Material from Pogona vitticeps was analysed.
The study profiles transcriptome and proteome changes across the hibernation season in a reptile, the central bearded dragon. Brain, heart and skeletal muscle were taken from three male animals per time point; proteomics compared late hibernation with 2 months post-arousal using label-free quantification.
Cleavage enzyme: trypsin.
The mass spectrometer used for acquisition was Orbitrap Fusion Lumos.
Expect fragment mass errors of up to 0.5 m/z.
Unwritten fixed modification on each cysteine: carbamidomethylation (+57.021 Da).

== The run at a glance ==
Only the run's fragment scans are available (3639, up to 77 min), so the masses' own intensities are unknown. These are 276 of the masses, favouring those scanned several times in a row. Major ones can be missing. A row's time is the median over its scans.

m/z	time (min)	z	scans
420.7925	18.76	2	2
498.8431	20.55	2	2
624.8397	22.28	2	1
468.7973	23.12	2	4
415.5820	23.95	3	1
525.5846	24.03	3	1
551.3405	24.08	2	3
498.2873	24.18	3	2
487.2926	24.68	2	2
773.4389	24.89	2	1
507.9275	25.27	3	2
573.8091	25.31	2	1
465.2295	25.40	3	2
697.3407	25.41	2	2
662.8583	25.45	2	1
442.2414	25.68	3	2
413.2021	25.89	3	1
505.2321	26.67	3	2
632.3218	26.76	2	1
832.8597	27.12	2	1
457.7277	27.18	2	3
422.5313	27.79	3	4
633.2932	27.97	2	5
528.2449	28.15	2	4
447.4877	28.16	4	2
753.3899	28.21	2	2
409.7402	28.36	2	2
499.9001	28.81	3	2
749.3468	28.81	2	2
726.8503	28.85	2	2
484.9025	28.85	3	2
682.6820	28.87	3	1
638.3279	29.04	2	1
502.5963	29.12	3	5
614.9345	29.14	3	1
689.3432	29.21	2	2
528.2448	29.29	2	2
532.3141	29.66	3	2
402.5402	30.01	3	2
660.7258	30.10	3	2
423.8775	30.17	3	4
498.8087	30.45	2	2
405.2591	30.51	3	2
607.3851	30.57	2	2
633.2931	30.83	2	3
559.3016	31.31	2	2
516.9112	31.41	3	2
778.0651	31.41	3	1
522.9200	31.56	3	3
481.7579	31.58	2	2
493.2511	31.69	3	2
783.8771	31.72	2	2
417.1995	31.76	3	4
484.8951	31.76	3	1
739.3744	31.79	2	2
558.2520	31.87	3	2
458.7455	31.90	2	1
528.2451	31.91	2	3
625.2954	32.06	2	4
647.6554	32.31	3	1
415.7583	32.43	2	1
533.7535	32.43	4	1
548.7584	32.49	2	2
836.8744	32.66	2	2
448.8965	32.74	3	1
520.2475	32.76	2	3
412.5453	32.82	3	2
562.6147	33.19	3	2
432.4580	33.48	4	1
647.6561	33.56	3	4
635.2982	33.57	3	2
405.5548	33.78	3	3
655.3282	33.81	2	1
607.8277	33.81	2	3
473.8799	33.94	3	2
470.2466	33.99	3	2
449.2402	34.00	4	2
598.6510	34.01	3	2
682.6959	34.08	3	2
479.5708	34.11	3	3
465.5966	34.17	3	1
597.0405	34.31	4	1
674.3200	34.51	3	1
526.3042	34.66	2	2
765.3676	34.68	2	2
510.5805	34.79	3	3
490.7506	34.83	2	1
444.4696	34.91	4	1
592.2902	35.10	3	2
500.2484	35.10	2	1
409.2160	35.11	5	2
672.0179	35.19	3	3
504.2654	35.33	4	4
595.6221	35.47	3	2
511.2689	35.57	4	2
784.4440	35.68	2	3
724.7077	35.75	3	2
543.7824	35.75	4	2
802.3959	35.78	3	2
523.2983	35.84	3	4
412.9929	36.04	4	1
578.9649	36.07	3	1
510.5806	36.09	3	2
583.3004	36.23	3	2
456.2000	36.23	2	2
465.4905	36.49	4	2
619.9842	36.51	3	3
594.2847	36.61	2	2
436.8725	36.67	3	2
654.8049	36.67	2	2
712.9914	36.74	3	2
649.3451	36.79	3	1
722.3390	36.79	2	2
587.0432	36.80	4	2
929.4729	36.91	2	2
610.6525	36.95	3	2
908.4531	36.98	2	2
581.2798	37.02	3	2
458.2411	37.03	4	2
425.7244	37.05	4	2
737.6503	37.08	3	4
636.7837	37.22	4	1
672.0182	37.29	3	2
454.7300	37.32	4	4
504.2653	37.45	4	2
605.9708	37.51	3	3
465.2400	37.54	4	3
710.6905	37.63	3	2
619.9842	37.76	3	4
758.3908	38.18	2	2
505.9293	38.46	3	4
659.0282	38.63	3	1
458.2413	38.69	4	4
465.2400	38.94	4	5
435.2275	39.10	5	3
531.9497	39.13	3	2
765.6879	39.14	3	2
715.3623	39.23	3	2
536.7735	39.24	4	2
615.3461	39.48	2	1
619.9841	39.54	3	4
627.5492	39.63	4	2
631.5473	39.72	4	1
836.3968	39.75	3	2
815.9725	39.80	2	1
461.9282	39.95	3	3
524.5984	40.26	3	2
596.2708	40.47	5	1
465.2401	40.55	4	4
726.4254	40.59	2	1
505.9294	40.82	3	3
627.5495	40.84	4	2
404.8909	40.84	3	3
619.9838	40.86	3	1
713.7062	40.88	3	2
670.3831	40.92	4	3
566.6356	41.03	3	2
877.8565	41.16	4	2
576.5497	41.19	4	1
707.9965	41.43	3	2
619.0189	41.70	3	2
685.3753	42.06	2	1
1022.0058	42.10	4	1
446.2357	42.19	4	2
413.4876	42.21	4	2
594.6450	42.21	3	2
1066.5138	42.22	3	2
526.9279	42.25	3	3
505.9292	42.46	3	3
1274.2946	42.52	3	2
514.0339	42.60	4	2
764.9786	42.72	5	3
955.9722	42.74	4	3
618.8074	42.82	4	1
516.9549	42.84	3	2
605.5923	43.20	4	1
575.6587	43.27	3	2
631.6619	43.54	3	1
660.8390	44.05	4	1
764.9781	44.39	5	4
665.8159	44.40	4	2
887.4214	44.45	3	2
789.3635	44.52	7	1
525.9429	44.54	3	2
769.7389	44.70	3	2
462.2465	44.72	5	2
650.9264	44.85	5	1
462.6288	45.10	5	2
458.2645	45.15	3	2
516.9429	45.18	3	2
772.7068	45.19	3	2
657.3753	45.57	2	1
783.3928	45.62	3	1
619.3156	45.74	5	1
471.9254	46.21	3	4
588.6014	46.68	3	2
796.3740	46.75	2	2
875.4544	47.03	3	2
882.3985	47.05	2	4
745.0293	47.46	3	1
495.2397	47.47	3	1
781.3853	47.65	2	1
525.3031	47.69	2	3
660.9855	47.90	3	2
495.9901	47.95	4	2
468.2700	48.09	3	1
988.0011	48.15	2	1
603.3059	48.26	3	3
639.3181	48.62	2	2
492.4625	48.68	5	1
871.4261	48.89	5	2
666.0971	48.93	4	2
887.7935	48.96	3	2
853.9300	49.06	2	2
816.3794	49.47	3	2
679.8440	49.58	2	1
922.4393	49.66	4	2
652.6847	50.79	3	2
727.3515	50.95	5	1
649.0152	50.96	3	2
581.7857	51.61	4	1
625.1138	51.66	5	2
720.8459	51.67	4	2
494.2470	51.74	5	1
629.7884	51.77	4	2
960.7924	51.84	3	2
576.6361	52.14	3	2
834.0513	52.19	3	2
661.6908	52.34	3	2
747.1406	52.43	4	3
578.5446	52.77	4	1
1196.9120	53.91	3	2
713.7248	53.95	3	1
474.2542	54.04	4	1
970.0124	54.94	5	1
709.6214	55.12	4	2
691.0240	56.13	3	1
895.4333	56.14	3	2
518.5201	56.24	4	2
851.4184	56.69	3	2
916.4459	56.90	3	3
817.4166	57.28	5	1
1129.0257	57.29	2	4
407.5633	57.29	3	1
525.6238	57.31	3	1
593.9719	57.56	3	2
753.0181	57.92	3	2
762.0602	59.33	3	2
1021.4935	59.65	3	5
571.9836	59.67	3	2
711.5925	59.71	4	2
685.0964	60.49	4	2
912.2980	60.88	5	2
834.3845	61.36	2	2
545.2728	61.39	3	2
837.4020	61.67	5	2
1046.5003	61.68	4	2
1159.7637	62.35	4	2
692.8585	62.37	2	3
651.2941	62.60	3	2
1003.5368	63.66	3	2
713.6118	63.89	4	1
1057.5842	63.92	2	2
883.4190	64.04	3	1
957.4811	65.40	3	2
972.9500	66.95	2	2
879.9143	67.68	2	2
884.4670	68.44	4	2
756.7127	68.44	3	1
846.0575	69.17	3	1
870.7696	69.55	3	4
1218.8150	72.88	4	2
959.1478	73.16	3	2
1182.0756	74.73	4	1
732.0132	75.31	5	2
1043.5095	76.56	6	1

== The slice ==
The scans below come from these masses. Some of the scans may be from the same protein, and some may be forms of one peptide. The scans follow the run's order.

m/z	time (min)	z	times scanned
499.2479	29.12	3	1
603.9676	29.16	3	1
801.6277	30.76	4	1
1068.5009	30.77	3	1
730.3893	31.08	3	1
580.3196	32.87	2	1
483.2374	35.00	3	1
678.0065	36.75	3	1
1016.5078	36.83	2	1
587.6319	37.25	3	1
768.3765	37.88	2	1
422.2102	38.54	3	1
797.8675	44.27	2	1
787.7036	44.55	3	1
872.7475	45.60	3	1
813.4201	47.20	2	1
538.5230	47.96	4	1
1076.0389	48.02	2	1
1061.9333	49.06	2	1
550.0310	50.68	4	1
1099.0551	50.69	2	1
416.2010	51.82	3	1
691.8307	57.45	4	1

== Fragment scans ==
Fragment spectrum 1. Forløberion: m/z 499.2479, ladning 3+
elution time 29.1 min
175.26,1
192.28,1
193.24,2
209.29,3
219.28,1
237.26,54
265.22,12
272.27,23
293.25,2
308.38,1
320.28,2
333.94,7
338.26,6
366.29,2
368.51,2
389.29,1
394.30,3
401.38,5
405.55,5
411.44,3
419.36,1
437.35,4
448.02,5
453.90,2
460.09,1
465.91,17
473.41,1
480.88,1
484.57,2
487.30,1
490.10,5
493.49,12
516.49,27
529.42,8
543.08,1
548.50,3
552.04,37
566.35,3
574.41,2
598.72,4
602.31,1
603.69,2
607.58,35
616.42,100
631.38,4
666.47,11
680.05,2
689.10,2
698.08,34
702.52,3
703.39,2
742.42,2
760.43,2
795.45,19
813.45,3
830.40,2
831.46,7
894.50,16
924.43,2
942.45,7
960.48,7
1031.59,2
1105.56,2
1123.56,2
Candidates: {"TYEAHVEHKEPR": "99%"}
Assignments:
- 237.26: a2
- 265.22: b2
- 272.27: y2
- 333.94: y5^2
- 394.30: b3
- 401.38: y3
- 437.35: a4
- 448.02: y7^2
- 465.91: y11^3
- 493.49: p-H2O^3
- 516.49: y8^2
- 529.42: y4
- 548.50: b9^2
- 552.04: y9^2
- 574.41: a5
- 607.58: y10-H2O^2
- 616.42: y10^2
- 666.47: y5
- 698.08: y11^2
- 795.45: y6
- 830.40: b7
- 894.50: y7
- 1031.59: y8

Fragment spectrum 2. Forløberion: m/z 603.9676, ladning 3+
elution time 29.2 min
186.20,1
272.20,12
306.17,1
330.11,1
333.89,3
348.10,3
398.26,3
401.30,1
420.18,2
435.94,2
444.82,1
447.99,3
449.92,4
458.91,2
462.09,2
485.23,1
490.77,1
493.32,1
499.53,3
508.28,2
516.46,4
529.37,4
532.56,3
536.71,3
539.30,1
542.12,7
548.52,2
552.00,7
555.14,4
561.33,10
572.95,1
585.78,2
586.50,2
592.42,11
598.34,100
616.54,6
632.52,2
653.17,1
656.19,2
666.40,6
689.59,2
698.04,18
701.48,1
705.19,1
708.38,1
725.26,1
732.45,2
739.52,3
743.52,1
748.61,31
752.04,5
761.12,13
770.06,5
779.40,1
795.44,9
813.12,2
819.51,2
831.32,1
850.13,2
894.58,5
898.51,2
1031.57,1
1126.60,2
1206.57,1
Against scan 1, the neutral mass is about 314.16 Da heavier. The peaks in common include scan 1's y6, y7, y7^2, y8, y8^2, y9^2, y10^2 and y11^2.
Candidates: {"EGKTYEAHVEHKEPR": "99%"}
Assignments:
- 272.20: y2
- 333.89: y5^2
- 447.99: y7^2
- 449.92: b8-H2O^2
- 516.46: y8^2
- 529.37: y4
- 542.12: y13^3
- 552.00: y9^2
- 561.33: b5-H2O or y14^3
- 598.34: p-H2O^3
- 616.54: y10^2
- 666.40: y5
- 698.04: y11^2
- 739.52: y12-H2O^2
- 748.61: y12^2
- 761.12: b13-H2O^2
- 770.06: b13^2
- 779.40: b7
- 795.44: y6
- 894.58: y7
- 1031.57: y8

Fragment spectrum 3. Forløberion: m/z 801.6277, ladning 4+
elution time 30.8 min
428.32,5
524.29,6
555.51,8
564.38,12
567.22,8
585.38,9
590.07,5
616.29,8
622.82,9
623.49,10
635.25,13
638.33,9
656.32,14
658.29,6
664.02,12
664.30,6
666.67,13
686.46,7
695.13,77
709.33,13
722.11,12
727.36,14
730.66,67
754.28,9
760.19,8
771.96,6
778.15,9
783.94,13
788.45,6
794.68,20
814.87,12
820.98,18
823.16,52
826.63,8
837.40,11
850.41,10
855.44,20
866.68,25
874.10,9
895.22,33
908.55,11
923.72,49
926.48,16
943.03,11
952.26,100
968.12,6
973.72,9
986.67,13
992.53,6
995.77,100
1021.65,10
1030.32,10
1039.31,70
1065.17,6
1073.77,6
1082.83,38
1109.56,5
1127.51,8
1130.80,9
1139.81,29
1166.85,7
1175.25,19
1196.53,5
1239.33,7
Candidates: {"GGGGGGGGQAAQANSSSGGGSGQAGSGGGSGSAAKQLRR": "99%"}
Assignments:
- 567.22: b9-H2O
- 585.38: b9
- 616.29: y21^3
- 635.25: y22^3
- 638.33: b10-H2O
- 656.32: b10
- 664.30: y23^3
- 666.67: y14^2
- 695.13: y15^2
- 709.33: b11-H2O
- 727.36: b11
- 730.66: y16^2
- 760.19: y26^3
- 783.94: y27^3
- 794.68: y17^2
- 823.16: y18^2
- 826.63: y28^3
- 837.40: b12-H2O
- 850.41: y29^3
- 855.44: b12
- 866.68: y19^2
- 874.10: y30^3
- 895.22: y20^2
- 908.55: b24^2 or b13-H2O
- 923.72: y21^2
- 926.48: b13
- 943.03: y22-H2O^2
- 952.26: y22^2
- 973.72: y34^3
- 986.67: y9
- 992.53: y35^3
- 995.77: y23^2
- 1039.31: y24^2
- 1073.77: y10
- 1082.83: y25^2
- 1127.51: b15
- 1130.80: y11 or y26-H2O^2
- 1139.81: y26^2
- 1175.25: y27^2
- 1196.53: b16-H2O
- 1239.33: y28^2

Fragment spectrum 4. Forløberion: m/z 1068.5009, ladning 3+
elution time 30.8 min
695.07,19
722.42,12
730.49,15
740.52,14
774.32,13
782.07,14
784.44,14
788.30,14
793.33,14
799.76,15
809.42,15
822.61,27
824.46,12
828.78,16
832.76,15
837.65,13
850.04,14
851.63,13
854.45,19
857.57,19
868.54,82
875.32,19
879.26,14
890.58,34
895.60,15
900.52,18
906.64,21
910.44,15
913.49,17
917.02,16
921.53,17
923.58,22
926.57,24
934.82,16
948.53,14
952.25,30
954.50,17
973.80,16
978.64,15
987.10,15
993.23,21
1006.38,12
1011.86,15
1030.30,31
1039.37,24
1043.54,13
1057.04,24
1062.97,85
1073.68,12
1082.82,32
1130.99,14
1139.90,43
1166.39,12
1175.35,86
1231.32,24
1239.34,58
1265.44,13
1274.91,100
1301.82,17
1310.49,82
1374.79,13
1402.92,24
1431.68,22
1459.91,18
The same neutral mass as scan 3, at another charge and at about the same time. Shared peaks include scan 3's y16^2, y21^2, y22^2, y24^2, y25^2, y26^2, y27^2 and y28^2.
Candidates: {"GGGGGGGGQAAQANSSSGGGSGQAGSGGGSGSAAKQLRR": "90%"}
Assignments:
- 695.07: y15^2
- 730.49: y16^2
- 923.58: y21^2
- 926.57: b13
- 952.25: y22^2
- 1039.37: y24^2
- 1073.68: y10
- 1082.82: y25^2
- 1139.90: y26^2
- 1175.35: y27^2
- 1239.34: y28^2
- 1274.91: y29^2
- 1310.49: y30^2
- 1402.92: y32^2
- 1459.91: y16 or y34^2

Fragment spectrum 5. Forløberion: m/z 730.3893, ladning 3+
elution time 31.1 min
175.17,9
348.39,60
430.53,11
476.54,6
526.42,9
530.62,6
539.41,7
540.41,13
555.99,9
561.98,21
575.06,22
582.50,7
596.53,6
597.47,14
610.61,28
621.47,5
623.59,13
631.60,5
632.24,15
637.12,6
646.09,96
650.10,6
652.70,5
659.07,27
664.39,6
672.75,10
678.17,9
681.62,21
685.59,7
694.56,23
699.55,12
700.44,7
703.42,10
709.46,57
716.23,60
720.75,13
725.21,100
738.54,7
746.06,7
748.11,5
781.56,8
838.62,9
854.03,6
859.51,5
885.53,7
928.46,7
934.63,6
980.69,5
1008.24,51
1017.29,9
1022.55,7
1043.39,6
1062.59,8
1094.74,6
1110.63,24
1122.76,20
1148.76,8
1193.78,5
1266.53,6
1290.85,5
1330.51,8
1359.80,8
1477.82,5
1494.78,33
Candidates: {"IGRRPDQQQPQGEGKPIER": "99%"}
Assignments:
- 175.17: y1
- 348.39: b6^2
- 476.54: b8^2
- 540.41: b9^2
- 555.99: y10^2
- 681.62: b12^2
- 699.55: y6
- 700.44: y6 isotope
- 746.06: b13^2
- 748.11: y13^2
- 838.62: b15^2
- 854.03: y15^2
- 885.53: y8
- 1008.24: b18^2
- 1062.59: b9-NH3
- 1110.63: y10
- 1477.82: y13-NH3
- 1494.78: y13

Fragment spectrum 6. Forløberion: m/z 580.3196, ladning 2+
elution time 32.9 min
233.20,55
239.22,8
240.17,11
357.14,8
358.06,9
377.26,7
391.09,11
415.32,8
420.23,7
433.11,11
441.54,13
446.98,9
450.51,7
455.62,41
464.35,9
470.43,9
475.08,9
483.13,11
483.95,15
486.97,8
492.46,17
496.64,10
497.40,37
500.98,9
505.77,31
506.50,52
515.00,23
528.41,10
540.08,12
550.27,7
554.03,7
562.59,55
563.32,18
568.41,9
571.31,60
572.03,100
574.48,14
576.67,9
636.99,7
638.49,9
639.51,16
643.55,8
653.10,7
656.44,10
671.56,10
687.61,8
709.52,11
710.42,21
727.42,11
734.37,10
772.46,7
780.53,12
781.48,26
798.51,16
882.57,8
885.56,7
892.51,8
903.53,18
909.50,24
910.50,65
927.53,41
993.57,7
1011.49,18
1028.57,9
Candidates: {"QKEKAAAAETL": "99%"}
Assignments:
- 233.20: y2
- 239.22: b2-H2O
- 240.17: b2-NH3
- 358.06: a3
- 415.32: y4-H2O
- 433.11: y4
- 497.40: b4-NH3
- 568.41: b5-NH3
- 571.31: p-H2O^2
- 638.49: b6-H2O
- 656.44: b6
- 709.52: b7-H2O
- 710.42: b7-NH3
- 727.42: b7
- 780.53: b8-H2O
- 781.48: b8-NH3
- 798.51: b8
- 885.56: y9-H2O
- 903.53: y9
- 909.50: b9-H2O
- 910.50: b9-NH3
- 927.53: b9
- 1011.49: b10-NH3
- 1028.57: b10

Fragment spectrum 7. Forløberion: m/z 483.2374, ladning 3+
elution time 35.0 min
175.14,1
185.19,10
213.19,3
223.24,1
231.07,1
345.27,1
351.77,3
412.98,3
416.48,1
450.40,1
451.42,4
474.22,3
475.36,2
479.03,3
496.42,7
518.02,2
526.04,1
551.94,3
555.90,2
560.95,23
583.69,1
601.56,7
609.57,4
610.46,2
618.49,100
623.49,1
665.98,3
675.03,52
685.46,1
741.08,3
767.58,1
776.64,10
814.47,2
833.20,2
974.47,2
Candidates: {"VIM(ox)PCNWWVAR": "99%"}
Assignments:
- 185.19: a2
- 213.19: b2
- 496.42: y7^2
- 618.49: y9^2
- 665.98: y10-H2O^2
- 675.03: y10^2

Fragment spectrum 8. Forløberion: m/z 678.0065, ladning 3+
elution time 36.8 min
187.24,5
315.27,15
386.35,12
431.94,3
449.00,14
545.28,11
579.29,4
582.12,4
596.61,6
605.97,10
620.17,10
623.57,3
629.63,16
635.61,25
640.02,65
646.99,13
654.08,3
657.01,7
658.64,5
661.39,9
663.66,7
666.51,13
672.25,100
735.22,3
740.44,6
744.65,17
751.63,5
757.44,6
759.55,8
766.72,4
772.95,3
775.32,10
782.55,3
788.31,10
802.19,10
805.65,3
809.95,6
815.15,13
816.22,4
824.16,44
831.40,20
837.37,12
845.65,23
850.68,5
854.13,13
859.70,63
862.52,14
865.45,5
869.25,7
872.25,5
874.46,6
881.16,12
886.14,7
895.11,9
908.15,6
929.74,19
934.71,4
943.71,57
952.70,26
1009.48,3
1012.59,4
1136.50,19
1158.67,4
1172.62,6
Candidates: {"DRTGDETVFDRPKEAPAK": "99%"}
Assignments:
- 187.24: b3^2
- 315.27: y3
- 386.35: y4
- 449.00: y8^2
- 545.28: b5
- 605.97: b16^3
- 629.63: y11^2 or b17^3
- 640.02: y17^3
- 646.99: b11^2
- 672.25: p-H2O^3
- 740.44: y7
- 744.65: y13^2
- 757.44: b7-H2O
- 759.55: b13^2
- 775.32: b7
- 802.19: y14^2
- 815.15: b14-H2O^2
- 824.16: b14^2
- 859.70: b15^2
- 874.46: b8
- 881.16: y16^2
- 908.15: b16^2
- 943.71: b17^2
- 1136.50: b10
- 1158.67: y10

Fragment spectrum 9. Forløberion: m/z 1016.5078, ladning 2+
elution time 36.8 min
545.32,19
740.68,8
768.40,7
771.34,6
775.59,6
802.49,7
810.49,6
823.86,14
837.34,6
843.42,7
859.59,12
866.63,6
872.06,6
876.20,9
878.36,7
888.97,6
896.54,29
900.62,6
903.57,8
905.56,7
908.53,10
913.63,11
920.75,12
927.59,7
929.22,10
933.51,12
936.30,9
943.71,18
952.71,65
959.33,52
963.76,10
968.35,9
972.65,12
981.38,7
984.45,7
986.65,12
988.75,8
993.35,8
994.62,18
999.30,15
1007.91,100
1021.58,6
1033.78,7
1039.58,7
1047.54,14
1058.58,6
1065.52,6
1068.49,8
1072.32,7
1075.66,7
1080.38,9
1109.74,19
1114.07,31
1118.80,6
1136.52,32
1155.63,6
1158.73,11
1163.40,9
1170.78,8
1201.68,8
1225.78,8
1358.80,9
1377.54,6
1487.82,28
The same neutral mass as scan 8, in a different charge state and at about the same time. The peaks in common include scan 8's b5, b10, b15^2, b17^2 and y10.
Candidates: {"DRTGDETVFDRPKEAPAK": "99%"}
Assignments:
- 545.32: b5
- 859.59: b15^2
- 896.54: y8
- 943.71: b17^2
- 959.33: y17^2
- 994.62: y9-NH3
- 1007.91: p-H2O^2
- 1021.58: b9
- 1136.52: b10
- 1158.73: y10
- 1358.80: y12
- 1487.82: y13

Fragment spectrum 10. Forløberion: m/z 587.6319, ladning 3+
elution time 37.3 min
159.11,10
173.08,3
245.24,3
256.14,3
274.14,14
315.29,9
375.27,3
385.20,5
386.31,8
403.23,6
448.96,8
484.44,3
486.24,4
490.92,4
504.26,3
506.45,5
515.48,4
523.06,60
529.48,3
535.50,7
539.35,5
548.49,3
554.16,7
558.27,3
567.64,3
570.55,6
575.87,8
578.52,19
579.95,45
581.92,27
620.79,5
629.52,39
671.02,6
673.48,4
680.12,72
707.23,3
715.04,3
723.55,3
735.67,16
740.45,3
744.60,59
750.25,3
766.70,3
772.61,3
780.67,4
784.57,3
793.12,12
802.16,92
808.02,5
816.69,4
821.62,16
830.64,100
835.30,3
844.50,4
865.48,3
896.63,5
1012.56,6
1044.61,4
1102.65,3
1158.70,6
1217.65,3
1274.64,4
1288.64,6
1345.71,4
Against scan 8, this peptide measures about 271.12 Da lighter. Recurring here: scan 8's y3, y4, y7, y8^2, y10, y13^2 and y14^2. Shifted by that mass, divided by the ion's charge: that scan's b5 to 274.14 (b3 here), b7 to 504.26 (b5 here), b10 to 865.48 (b8 here), b16^2 to 772.61 (b14^2 here), b17^2 to 808.02 (b15^2 here).
Candidates: {"TGDETVFDRPKEAPAK": "99%"}
Assignments:
- 159.11: b2
- 256.14: b3-H2O
- 274.14: b3
- 315.29: y3
- 385.20: b4-H2O
- 386.31: y4
- 403.23: b4
- 448.96: y8^2
- 486.24: b5-H2O
- 504.26: b5
- 506.45: y9^2
- 579.95: y10^2
- 581.92: p-H2O^3
- 629.52: y11^2
- 680.12: y12^2
- 735.67: y13-H2O^2
- 740.45: y7
- 744.60: y13^2
- 750.25: b7
- 772.61: b14^2
- 793.12: y14-H2O^2
- 802.16: y14^2
- 808.02: b15^2
- 821.62: y15-H2O^2
- 830.64: y15^2
- 865.48: b8
- 896.63: y8
- 1158.70: y10

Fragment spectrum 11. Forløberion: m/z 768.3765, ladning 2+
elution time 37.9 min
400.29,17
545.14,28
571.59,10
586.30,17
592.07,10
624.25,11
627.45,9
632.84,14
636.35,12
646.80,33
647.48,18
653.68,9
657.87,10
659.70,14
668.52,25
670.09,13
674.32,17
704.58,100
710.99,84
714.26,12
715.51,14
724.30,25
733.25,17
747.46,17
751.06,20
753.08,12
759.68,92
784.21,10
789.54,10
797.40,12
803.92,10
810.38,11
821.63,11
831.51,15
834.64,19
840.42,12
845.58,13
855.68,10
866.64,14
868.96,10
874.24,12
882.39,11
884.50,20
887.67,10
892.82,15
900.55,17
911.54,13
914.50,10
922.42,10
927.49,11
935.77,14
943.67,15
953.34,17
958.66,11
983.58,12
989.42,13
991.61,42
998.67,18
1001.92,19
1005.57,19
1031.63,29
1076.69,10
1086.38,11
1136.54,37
Against scan 8, this peptide measures about 496.26 Da lighter. Recurring here: scan 8's b10 and b11^2. Shifted by that mass, divided by the ion's charge: that scan's y16^2 to 632.84 (y11^2 here).
Candidates: {"DRTGDETVFDRPK": "99%"}
Assignments:
- 400.29: y3
- 632.84: y11^2
- 646.80: b11^2
- 674.32: b6
- 710.99: y12^2
- 759.68: p-H2O^2
- 991.61: y8
- 1136.54: b10

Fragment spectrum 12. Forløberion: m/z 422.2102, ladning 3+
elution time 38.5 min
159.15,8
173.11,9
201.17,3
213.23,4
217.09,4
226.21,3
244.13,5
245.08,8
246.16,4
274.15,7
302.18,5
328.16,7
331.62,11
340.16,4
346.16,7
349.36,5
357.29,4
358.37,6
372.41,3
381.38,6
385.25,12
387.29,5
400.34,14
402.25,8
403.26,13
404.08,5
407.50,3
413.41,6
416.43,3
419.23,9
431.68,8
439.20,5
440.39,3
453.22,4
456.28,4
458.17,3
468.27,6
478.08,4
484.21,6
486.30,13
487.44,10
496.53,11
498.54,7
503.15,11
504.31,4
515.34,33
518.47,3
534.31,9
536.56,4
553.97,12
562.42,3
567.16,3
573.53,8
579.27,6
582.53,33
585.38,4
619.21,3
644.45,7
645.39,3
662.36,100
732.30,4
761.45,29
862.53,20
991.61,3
Against scan 11, the neutral mass is about 271.13 Da lighter. Recurring here: scan 11's y3 and y8. Moved by the same mass: that scan's b6 to 403.26 (b4 here).
Candidates: {"TGDETVFDRPK": "99%"}
Assignments:
- 159.15: b2
- 226.21: y2-H2O
- 274.15: b3
- 302.18: b6^2
- 331.62: y5^2 or y8^3
- 381.38: y6^2
- 385.25: b4-H2O
- 400.34: y3
- 403.26: b4
- 404.08: b4 isotope
- 431.68: y7^2
- 486.30: b5-H2O
- 496.53: y8^2
- 515.34: y4
- 553.97: y9^2
- 573.53: y10-H2O^2
- 582.53: y10^2
- 662.36: y5
- 761.45: y6
- 862.53: y7
- 991.61: y8

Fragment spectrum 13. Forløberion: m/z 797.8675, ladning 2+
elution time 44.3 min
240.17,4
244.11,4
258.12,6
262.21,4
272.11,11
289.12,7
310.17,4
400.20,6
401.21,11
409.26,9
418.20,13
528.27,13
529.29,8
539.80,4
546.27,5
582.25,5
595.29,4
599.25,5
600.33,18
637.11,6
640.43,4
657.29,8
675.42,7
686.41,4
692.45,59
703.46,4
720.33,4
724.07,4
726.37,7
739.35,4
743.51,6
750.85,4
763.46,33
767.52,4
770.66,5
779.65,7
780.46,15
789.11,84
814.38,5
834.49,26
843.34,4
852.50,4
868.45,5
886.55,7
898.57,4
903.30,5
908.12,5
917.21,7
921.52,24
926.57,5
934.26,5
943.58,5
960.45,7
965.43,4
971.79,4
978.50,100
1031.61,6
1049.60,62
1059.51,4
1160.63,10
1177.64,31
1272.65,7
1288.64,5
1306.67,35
Candidates: {"QCEQAGSAAPSVFSR": "99%"}
Assignments:
- 244.11: y2-H2O
- 262.21: y2
- 272.11: b2-NH3
- 289.12: b2
- 400.20: b3-H2O
- 401.21: b3-NH3
- 409.26: y3
- 418.20: b3
- 528.27: b4-H2O
- 546.27: b4
- 595.29: y5
- 599.25: b5-H2O
- 600.33: b5-NH3
- 657.29: b6-NH3
- 675.42: y6-NH3
- 692.45: y6
- 763.46: y7
- 789.11: p-H2O^2
- 814.38: b8-H2O
- 834.49: y8
- 903.30: b9
- 921.52: y9
- 960.45: y10-H2O
- 978.50: y10
- 1031.61: y11-H2O
- 1049.60: y11
- 1059.51: a11
- 1160.63: y12-NH3
- 1177.64: y12
- 1288.64: y13-H2O
- 1306.67: y13

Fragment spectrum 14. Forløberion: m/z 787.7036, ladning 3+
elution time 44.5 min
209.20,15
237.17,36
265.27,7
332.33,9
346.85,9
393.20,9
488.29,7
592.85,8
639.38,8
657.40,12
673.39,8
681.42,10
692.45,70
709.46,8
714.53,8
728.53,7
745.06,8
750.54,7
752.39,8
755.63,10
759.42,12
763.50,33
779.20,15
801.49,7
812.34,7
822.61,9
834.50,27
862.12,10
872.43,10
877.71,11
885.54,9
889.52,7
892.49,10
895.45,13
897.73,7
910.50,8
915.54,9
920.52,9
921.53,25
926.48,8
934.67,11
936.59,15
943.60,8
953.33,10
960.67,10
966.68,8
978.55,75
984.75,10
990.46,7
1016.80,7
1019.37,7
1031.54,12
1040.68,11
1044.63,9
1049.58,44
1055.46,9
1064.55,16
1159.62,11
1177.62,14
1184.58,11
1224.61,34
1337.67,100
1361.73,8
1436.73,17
Against scan 13, the neutral mass is about 766.37 Da heavier. Shared peaks include scan 13's y6, y7, y8, y9, y10, y11 and y12. Moved by the same mass: that scan's b2 to 1055.46 (b8 here), b3 to 1184.58 (b9 here).
Candidates: {"TYQVM(ox)KQCEQAGSAAPSVFSR": "99%"}
Assignments:
- 237.17: a2
- 265.27: b2
- 346.85: y6^2
- 393.20: b3
- 592.85: b9^2
- 639.38: b5
- 692.45: y6
- 750.54: b6-NH3
- 763.50: y7
- 834.50: y8
- 862.12: y16^2
- 895.45: b7
- 921.53: y9
- 926.48: y17-H2O^2
- 978.55: y10
- 1031.54: y11-H2O
- 1049.58: y11
- 1055.46: b8
- 1159.62: y12-H2O
- 1177.62: y12
- 1184.58: b9

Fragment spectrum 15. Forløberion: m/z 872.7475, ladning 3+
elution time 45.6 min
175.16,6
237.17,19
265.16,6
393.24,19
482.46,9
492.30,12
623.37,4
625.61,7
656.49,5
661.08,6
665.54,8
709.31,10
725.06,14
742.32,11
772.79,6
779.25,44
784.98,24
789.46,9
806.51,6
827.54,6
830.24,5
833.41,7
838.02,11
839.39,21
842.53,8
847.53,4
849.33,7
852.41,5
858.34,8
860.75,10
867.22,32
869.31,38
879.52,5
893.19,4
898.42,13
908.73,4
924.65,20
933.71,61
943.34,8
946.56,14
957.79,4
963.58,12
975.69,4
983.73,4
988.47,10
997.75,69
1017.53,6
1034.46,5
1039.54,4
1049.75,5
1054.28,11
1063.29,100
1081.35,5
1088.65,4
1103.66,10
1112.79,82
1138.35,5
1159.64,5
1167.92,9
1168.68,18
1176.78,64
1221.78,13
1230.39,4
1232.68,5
Candidates: {"TYQVMKQCEQAGSAAPSVFSRDR": "99%"}
Assignments:
- 175.16: y1
- 237.17: a2
- 265.16: b2
- 393.24: b3
- 482.46: y8^2
- 492.30: b4
- 623.37: b5
- 625.61: y12^2
- 661.08: y13^2
- 665.54: y18^3
- 709.31: y19^3
- 725.06: y14^2
- 742.32: y20^3
- 784.98: y21^3
- 789.46: y15^2
- 827.54: b15^2
- 839.39: y22^3
- 869.31: y16^2
- 879.52: b7
- 924.65: y17-H2O^2
- 933.71: y17^2
- 946.56: y8-NH3
- 963.58: y8
- 997.75: y18^2
- 1017.53: y9-NH3
- 1039.54: b8
- 1054.28: y19-H2O^2
- 1063.29: y19^2
- 1088.65: y10-NH3
- 1103.66: y20-H2O^2
- 1112.79: y20^2
- 1168.68: b9
- 1176.78: y21^2
- 1221.78: b22^2
- 1232.68: y12-NH3

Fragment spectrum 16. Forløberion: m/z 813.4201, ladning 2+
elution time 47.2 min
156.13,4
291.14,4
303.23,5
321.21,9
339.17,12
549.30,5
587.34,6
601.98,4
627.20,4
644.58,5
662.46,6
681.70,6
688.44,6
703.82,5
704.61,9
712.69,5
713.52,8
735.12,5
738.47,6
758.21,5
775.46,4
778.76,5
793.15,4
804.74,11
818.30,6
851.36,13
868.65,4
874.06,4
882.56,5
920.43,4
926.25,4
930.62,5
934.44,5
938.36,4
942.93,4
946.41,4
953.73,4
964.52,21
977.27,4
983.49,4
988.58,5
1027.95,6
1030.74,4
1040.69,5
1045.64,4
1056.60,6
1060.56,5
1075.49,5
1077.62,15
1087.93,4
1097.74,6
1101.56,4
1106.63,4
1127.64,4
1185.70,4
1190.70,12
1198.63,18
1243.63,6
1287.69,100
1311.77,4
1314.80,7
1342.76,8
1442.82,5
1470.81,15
Candidates: {"NSHPLIIYTPEREG": "99%"}
Assignments:
- 321.21: b3-H2O
- 339.17: b3
- 549.30: b5
- 587.34: y5
- 662.46: b6
- 688.44: y6
- 775.46: b7
- 804.74: p-H2O^2
- 851.36: y7
- 964.52: y8
- 1060.56: y9-NH3
- 1077.62: y9
- 1190.70: y10
- 1287.69: y11

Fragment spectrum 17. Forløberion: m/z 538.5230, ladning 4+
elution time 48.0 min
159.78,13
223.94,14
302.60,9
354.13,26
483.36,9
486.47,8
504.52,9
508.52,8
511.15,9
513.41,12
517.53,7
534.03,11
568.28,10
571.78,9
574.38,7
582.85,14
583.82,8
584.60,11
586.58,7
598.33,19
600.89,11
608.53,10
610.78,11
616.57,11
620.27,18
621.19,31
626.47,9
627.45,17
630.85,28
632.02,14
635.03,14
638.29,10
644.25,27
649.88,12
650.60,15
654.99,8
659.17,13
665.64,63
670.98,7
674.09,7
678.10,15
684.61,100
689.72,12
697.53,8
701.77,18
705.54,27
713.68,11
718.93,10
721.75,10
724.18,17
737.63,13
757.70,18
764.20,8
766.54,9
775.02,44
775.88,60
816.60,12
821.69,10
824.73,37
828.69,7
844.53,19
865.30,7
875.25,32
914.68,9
Relative to scan 10, the neutral mass is about 390.19 Da heavier. The peaks in common include scan 10's b8. Moved by the same mass, divided by the ion's charge: that scan's y3 to 705.54 (y7 here), y9^2 to 701.77 (y13^2 here), y10^2 to 775.02 (y14^2 here), y11^2 to 824.73 (y15^2 here), y12^2 to 875.25 (y16^2 here).
Candidates: {"TGDETVFDRPKEAPAKSVFG": "99%"}
Assignments:
- 517.53: y10^2
- 608.53: y6
- 701.77: y13^2
- 705.54: y7
- 724.18: b13^2
- 775.02: y14^2
- 824.73: y15^2
- 865.30: b8
- 875.25: y16^2

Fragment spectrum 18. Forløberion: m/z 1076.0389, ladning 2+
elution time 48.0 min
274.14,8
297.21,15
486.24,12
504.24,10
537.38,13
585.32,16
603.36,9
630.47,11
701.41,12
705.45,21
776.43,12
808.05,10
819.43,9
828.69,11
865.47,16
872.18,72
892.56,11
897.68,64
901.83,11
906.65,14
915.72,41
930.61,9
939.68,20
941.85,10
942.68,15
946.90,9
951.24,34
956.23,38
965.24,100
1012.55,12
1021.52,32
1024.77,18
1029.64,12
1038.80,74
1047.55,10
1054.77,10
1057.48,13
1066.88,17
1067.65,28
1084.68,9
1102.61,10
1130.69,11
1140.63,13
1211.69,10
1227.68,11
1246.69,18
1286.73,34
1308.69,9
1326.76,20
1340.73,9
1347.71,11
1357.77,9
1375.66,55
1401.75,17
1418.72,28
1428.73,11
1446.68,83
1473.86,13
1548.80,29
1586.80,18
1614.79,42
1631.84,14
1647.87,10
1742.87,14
The same neutral mass as scan 17, in a different charge state and at about the same time. The peaks in common include scan 17's b8, y7 and y13^2.
Candidates: {"TGDETVFDRPKEAPAKSVFG": "99%"}
Assignments:
- 274.14: b3
- 486.24: b5-H2O
- 504.24: b5
- 537.38: y5
- 585.32: b6-H2O
- 603.36: b6
- 701.41: y13^2
- 705.45: y7
- 776.43: y8
- 808.05: b15^2
- 865.47: b8
- 872.18: b16^2
- 915.72: b17^2
- 930.61: y17-H2O^2
- 939.68: y17^2
- 965.24: b18^2
- 1021.52: b9
- 1038.80: b19^2
- 1066.88: p-H2O^2
- 1130.69: y11
- 1246.69: b11
- 1286.73: y12
- 1347.71: a12
- 1375.66: b12
- 1401.75: y13
- 1418.72: a13
- 1428.73: b13-H2O
- 1446.68: b13
- 1548.80: y14
- 1586.80: a15
- 1614.79: b15
- 1647.87: y15
- 1742.87: b16

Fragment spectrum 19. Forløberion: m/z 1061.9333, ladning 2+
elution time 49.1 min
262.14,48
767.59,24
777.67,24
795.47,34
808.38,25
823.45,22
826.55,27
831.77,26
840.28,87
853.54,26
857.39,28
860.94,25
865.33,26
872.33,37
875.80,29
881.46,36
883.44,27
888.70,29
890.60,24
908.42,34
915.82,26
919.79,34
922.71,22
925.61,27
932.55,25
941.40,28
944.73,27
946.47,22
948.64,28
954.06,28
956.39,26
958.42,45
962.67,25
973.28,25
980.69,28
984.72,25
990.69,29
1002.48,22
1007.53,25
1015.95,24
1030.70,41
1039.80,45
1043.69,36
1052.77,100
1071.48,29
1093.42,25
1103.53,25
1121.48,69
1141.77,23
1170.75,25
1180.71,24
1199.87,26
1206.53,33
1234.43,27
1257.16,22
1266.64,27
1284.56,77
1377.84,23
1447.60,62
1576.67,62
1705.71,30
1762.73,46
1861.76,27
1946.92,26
Candidates: {"NVDGNSAHYYYYEEGVDQ": "99%"}
Assignments:
- 262.14: y2
- 795.47: b8
- 853.54: b14^2
- 941.40: b9-NH3
- 946.47: y16-H2O^2
- 958.42: b9
- 1002.48: y8
- 1052.77: p-H2O^2
- 1103.53: b10-H2O
- 1121.48: b10
- 1266.64: b11-H2O
- 1284.56: b11
- 1447.60: b12
- 1576.67: b13
- 1705.71: b14
- 1762.73: b15
- 1861.76: b16

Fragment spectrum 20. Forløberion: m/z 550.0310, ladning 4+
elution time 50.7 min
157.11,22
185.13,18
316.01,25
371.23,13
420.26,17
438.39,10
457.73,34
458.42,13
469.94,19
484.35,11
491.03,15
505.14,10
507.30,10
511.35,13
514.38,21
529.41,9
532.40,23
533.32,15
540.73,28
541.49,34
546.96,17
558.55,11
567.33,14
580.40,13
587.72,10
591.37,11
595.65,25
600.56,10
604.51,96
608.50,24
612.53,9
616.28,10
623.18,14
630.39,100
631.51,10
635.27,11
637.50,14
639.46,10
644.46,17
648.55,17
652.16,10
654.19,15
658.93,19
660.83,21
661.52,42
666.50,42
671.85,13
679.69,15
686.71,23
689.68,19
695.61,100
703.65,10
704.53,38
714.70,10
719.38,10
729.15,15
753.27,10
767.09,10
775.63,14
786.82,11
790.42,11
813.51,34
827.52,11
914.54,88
Candidates: {"QRLIQGMHQDLSCPICLK": "99%"}
Assignments:
- 420.26: y3
- 457.73: y11^3
- 511.35: b4
- 546.96: b9^2
- 604.51: b10^2
- 630.39: y5
- 631.51: y5 isotope
- 639.46: b5
- 660.83: b11^2
- 695.61: b12-H2O^2
- 704.53: b12^2
- 790.42: y6
- 827.52: b7

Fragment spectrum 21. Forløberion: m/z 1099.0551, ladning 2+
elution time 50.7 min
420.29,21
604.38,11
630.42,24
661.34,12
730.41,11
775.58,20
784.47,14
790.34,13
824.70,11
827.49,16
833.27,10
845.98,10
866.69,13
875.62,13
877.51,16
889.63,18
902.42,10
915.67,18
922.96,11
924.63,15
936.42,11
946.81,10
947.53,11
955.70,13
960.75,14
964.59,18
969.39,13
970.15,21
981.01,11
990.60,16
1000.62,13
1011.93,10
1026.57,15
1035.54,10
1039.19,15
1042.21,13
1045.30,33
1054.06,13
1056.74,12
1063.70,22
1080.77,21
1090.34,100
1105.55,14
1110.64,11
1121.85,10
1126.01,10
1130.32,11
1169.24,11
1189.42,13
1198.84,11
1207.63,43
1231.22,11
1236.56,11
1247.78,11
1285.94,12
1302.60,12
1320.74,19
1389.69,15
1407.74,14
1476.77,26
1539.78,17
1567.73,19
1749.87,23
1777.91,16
Same neutral mass as scan 20, in a different charge state and at about the same time. The peaks in common include that scan's b7, b10^2, y3, y5 and y6.
Candidates: {"QRLIQGMHQDLSCPICLK": "99%"}
Assignments:
- 420.29: y3
- 604.38: b10^2
- 630.42: y5
- 784.47: b13^2
- 790.34: y6
- 827.49: b7
- 877.51: y7
- 889.63: b15^2
- 947.53: b8-NH3
- 964.59: b8
- 990.60: y8
- 1090.34: p-H2O^2
- 1105.55: y9
- 1207.63: b10
- 1320.74: b11
- 1389.69: b12-H2O
- 1407.74: b12
- 1539.78: a13
- 1567.73: b13
- 1777.91: b15

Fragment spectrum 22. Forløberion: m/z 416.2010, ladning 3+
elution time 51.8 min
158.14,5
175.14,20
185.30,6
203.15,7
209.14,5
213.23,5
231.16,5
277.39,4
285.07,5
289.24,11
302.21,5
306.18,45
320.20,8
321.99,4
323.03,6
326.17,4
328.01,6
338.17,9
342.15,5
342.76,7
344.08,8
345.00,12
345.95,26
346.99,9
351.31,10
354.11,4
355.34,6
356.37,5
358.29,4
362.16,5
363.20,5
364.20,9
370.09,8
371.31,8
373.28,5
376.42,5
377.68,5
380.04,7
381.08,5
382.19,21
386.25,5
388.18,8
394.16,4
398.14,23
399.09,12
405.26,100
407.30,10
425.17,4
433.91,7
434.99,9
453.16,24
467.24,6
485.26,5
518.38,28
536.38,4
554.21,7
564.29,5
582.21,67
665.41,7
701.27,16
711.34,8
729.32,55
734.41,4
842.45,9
Candidates: {"DEHAEFLVMR": "99%"}
Assignments:
- 158.14: y1-NH3
- 175.14: y1
- 289.24: y2-NH3
- 306.18: y2
- 364.20: b3-H2O
- 382.19: b3
- 398.14: y6^2
- 405.26: y3
- 453.16: b4
- 518.38: y4
- 582.21: b5
- 665.41: y5
- 711.34: b6-H2O
- 729.32: b6
- 842.45: b7

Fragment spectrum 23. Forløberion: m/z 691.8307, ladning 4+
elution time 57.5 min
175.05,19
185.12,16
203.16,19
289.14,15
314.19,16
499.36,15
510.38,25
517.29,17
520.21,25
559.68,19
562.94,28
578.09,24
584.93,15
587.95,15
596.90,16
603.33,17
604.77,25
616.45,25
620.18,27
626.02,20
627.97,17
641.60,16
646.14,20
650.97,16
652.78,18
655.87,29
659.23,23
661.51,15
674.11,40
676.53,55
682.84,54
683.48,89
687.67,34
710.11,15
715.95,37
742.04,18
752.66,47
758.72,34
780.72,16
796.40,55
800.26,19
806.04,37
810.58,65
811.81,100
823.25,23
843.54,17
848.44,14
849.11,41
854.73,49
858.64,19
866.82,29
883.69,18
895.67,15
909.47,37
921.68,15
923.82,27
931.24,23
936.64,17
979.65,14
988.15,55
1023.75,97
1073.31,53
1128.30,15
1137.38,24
Candidates: {"TTECQVAELIHQDDSKILYCNAR": "99%"}
Assignments:
- 175.05: y1
- 185.12: b2-H2O
- 203.16: b2
- 314.19: b3-H2O
- 520.21: y4
- 562.94: y9^2
- 620.18: b5
- 659.23: y16^3
- 682.84: y17^3
- 683.48: y5
- 687.67: p-H2O^4
- 715.95: y18^3
- 742.04: y12^2
- 758.72: y19^3
- 796.40: y6
- 810.58: y13^2
- 811.81: y20^3 or b14-H2O^2
- 854.73: y21^3
- 866.82: y14^2
- 909.47: y7
- 988.15: y16^2
- 1023.75: y17^2
- 1073.31: y18^2
- 1137.38: y19^2

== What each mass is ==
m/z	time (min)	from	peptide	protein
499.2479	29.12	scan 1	TYEAHVEHKEPR	TRIM72
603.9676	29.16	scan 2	EGKTYEAHVEHKEPR	TRIM72
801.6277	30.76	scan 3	GGGGGGGGQAAQANSSSGGGSGQAGSGGGSGSAAKQLRR	SERBP1
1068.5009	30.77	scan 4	GGGGGGGGQAAQANSSSGGGSGQAGSGGGSGSAAKQLRR	SERBP1
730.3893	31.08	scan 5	IGRRPDQQQPQGEGKPIER	SERBP1
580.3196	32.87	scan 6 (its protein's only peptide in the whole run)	QKEKAAAAETL	NDUFB7 (rests on one peptide)
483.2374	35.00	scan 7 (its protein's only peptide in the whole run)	VIM(ox)PCNWWVAR	TNMD (rests on one peptide)
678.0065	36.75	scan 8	DRTGDETVFDRPKEAPAK	Musculoskeletal embryonic nuclear protein 1 (A0A6J0U215)
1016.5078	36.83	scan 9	DRTGDETVFDRPKEAPAK	Musculoskeletal embryonic nuclear protein 1 (A0A6J0U215)
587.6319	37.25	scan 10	TGDETVFDRPKEAPAK	Musculoskeletal embryonic nuclear protein 1 (A0A6J0U215)
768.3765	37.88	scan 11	DRTGDETVFDRPK	Musculoskeletal embryonic nuclear protein 1 (A0A6J0U215)
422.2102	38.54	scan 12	TGDETVFDRPK	Musculoskeletal embryonic nuclear protein 1 (A0A6J0U215)
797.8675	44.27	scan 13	QCEQAGSAAPSVFSR	Musculoskeletal embryonic nuclear protein 1 (A0A6J0U215)
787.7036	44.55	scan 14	TYQVM(ox)KQCEQAGSAAPSVFSR	Musculoskeletal embryonic nuclear protein 1 (A0A6J0U215)
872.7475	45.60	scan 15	TYQVMKQCEQAGSAAPSVFSRDR	Musculoskeletal embryonic nuclear protein 1 (A0A6J0U215)
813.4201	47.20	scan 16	NSHPLIIYTPEREG	TRIM72
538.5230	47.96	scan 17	TGDETVFDRPKEAPAKSVFG	Musculoskeletal embryonic nuclear protein 1 (A0A6J0U215)
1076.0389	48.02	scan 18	TGDETVFDRPKEAPAKSVFG	Musculoskeletal embryonic nuclear protein 1 (A0A6J0U215)
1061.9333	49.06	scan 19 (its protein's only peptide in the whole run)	NVDGNSAHYYYYEEGVDQ	CNN2 (rests on one peptide)
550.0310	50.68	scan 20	QRLIQGMHQDLSCPICLK	TRIM72
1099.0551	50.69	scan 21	QRLIQGMHQDLSCPICLK	TRIM72
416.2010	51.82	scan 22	DEHAEFLVMR	exo-alpha-sialidase (A0ABM5FVW9)
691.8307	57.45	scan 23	TTECQVAELIHQDDSKILYCNAR	exo-alpha-sialidase (A0ABM5FVW9)

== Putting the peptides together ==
- Scans 1, 2, 16, 20 and 21: 4 peptides of Tripartite motif-containing protein 72 (TRIM72, A0A6J0UQD9). These scans cover residues 6-23, 390-404 and 465-478 of its 478 residues.
- Scans 3, 4 and 5: 2 peptides of SERPINE1 mRNA-binding protein 1 isoform X1 (SERBP1, A0A6J0TVA7). These scans cover residues 59-97 and 143-161 of its 460 residues.
- Scans 8, 9, 10, 11, 12, 13, 14, 15, 17 and 18: 8 peptides of Musculoskeletal embryonic nuclear protein 1 (LOC110080623, A0A6J0U215). These scans cover residues 36-78 of its 78 residues.
- Scans 22 and 23: 2 peptides of exo-alpha-sialidase (LOC110078166, A0ABM5FVW9). These scans cover residues 68-77 and 241-263 of its 427 residues.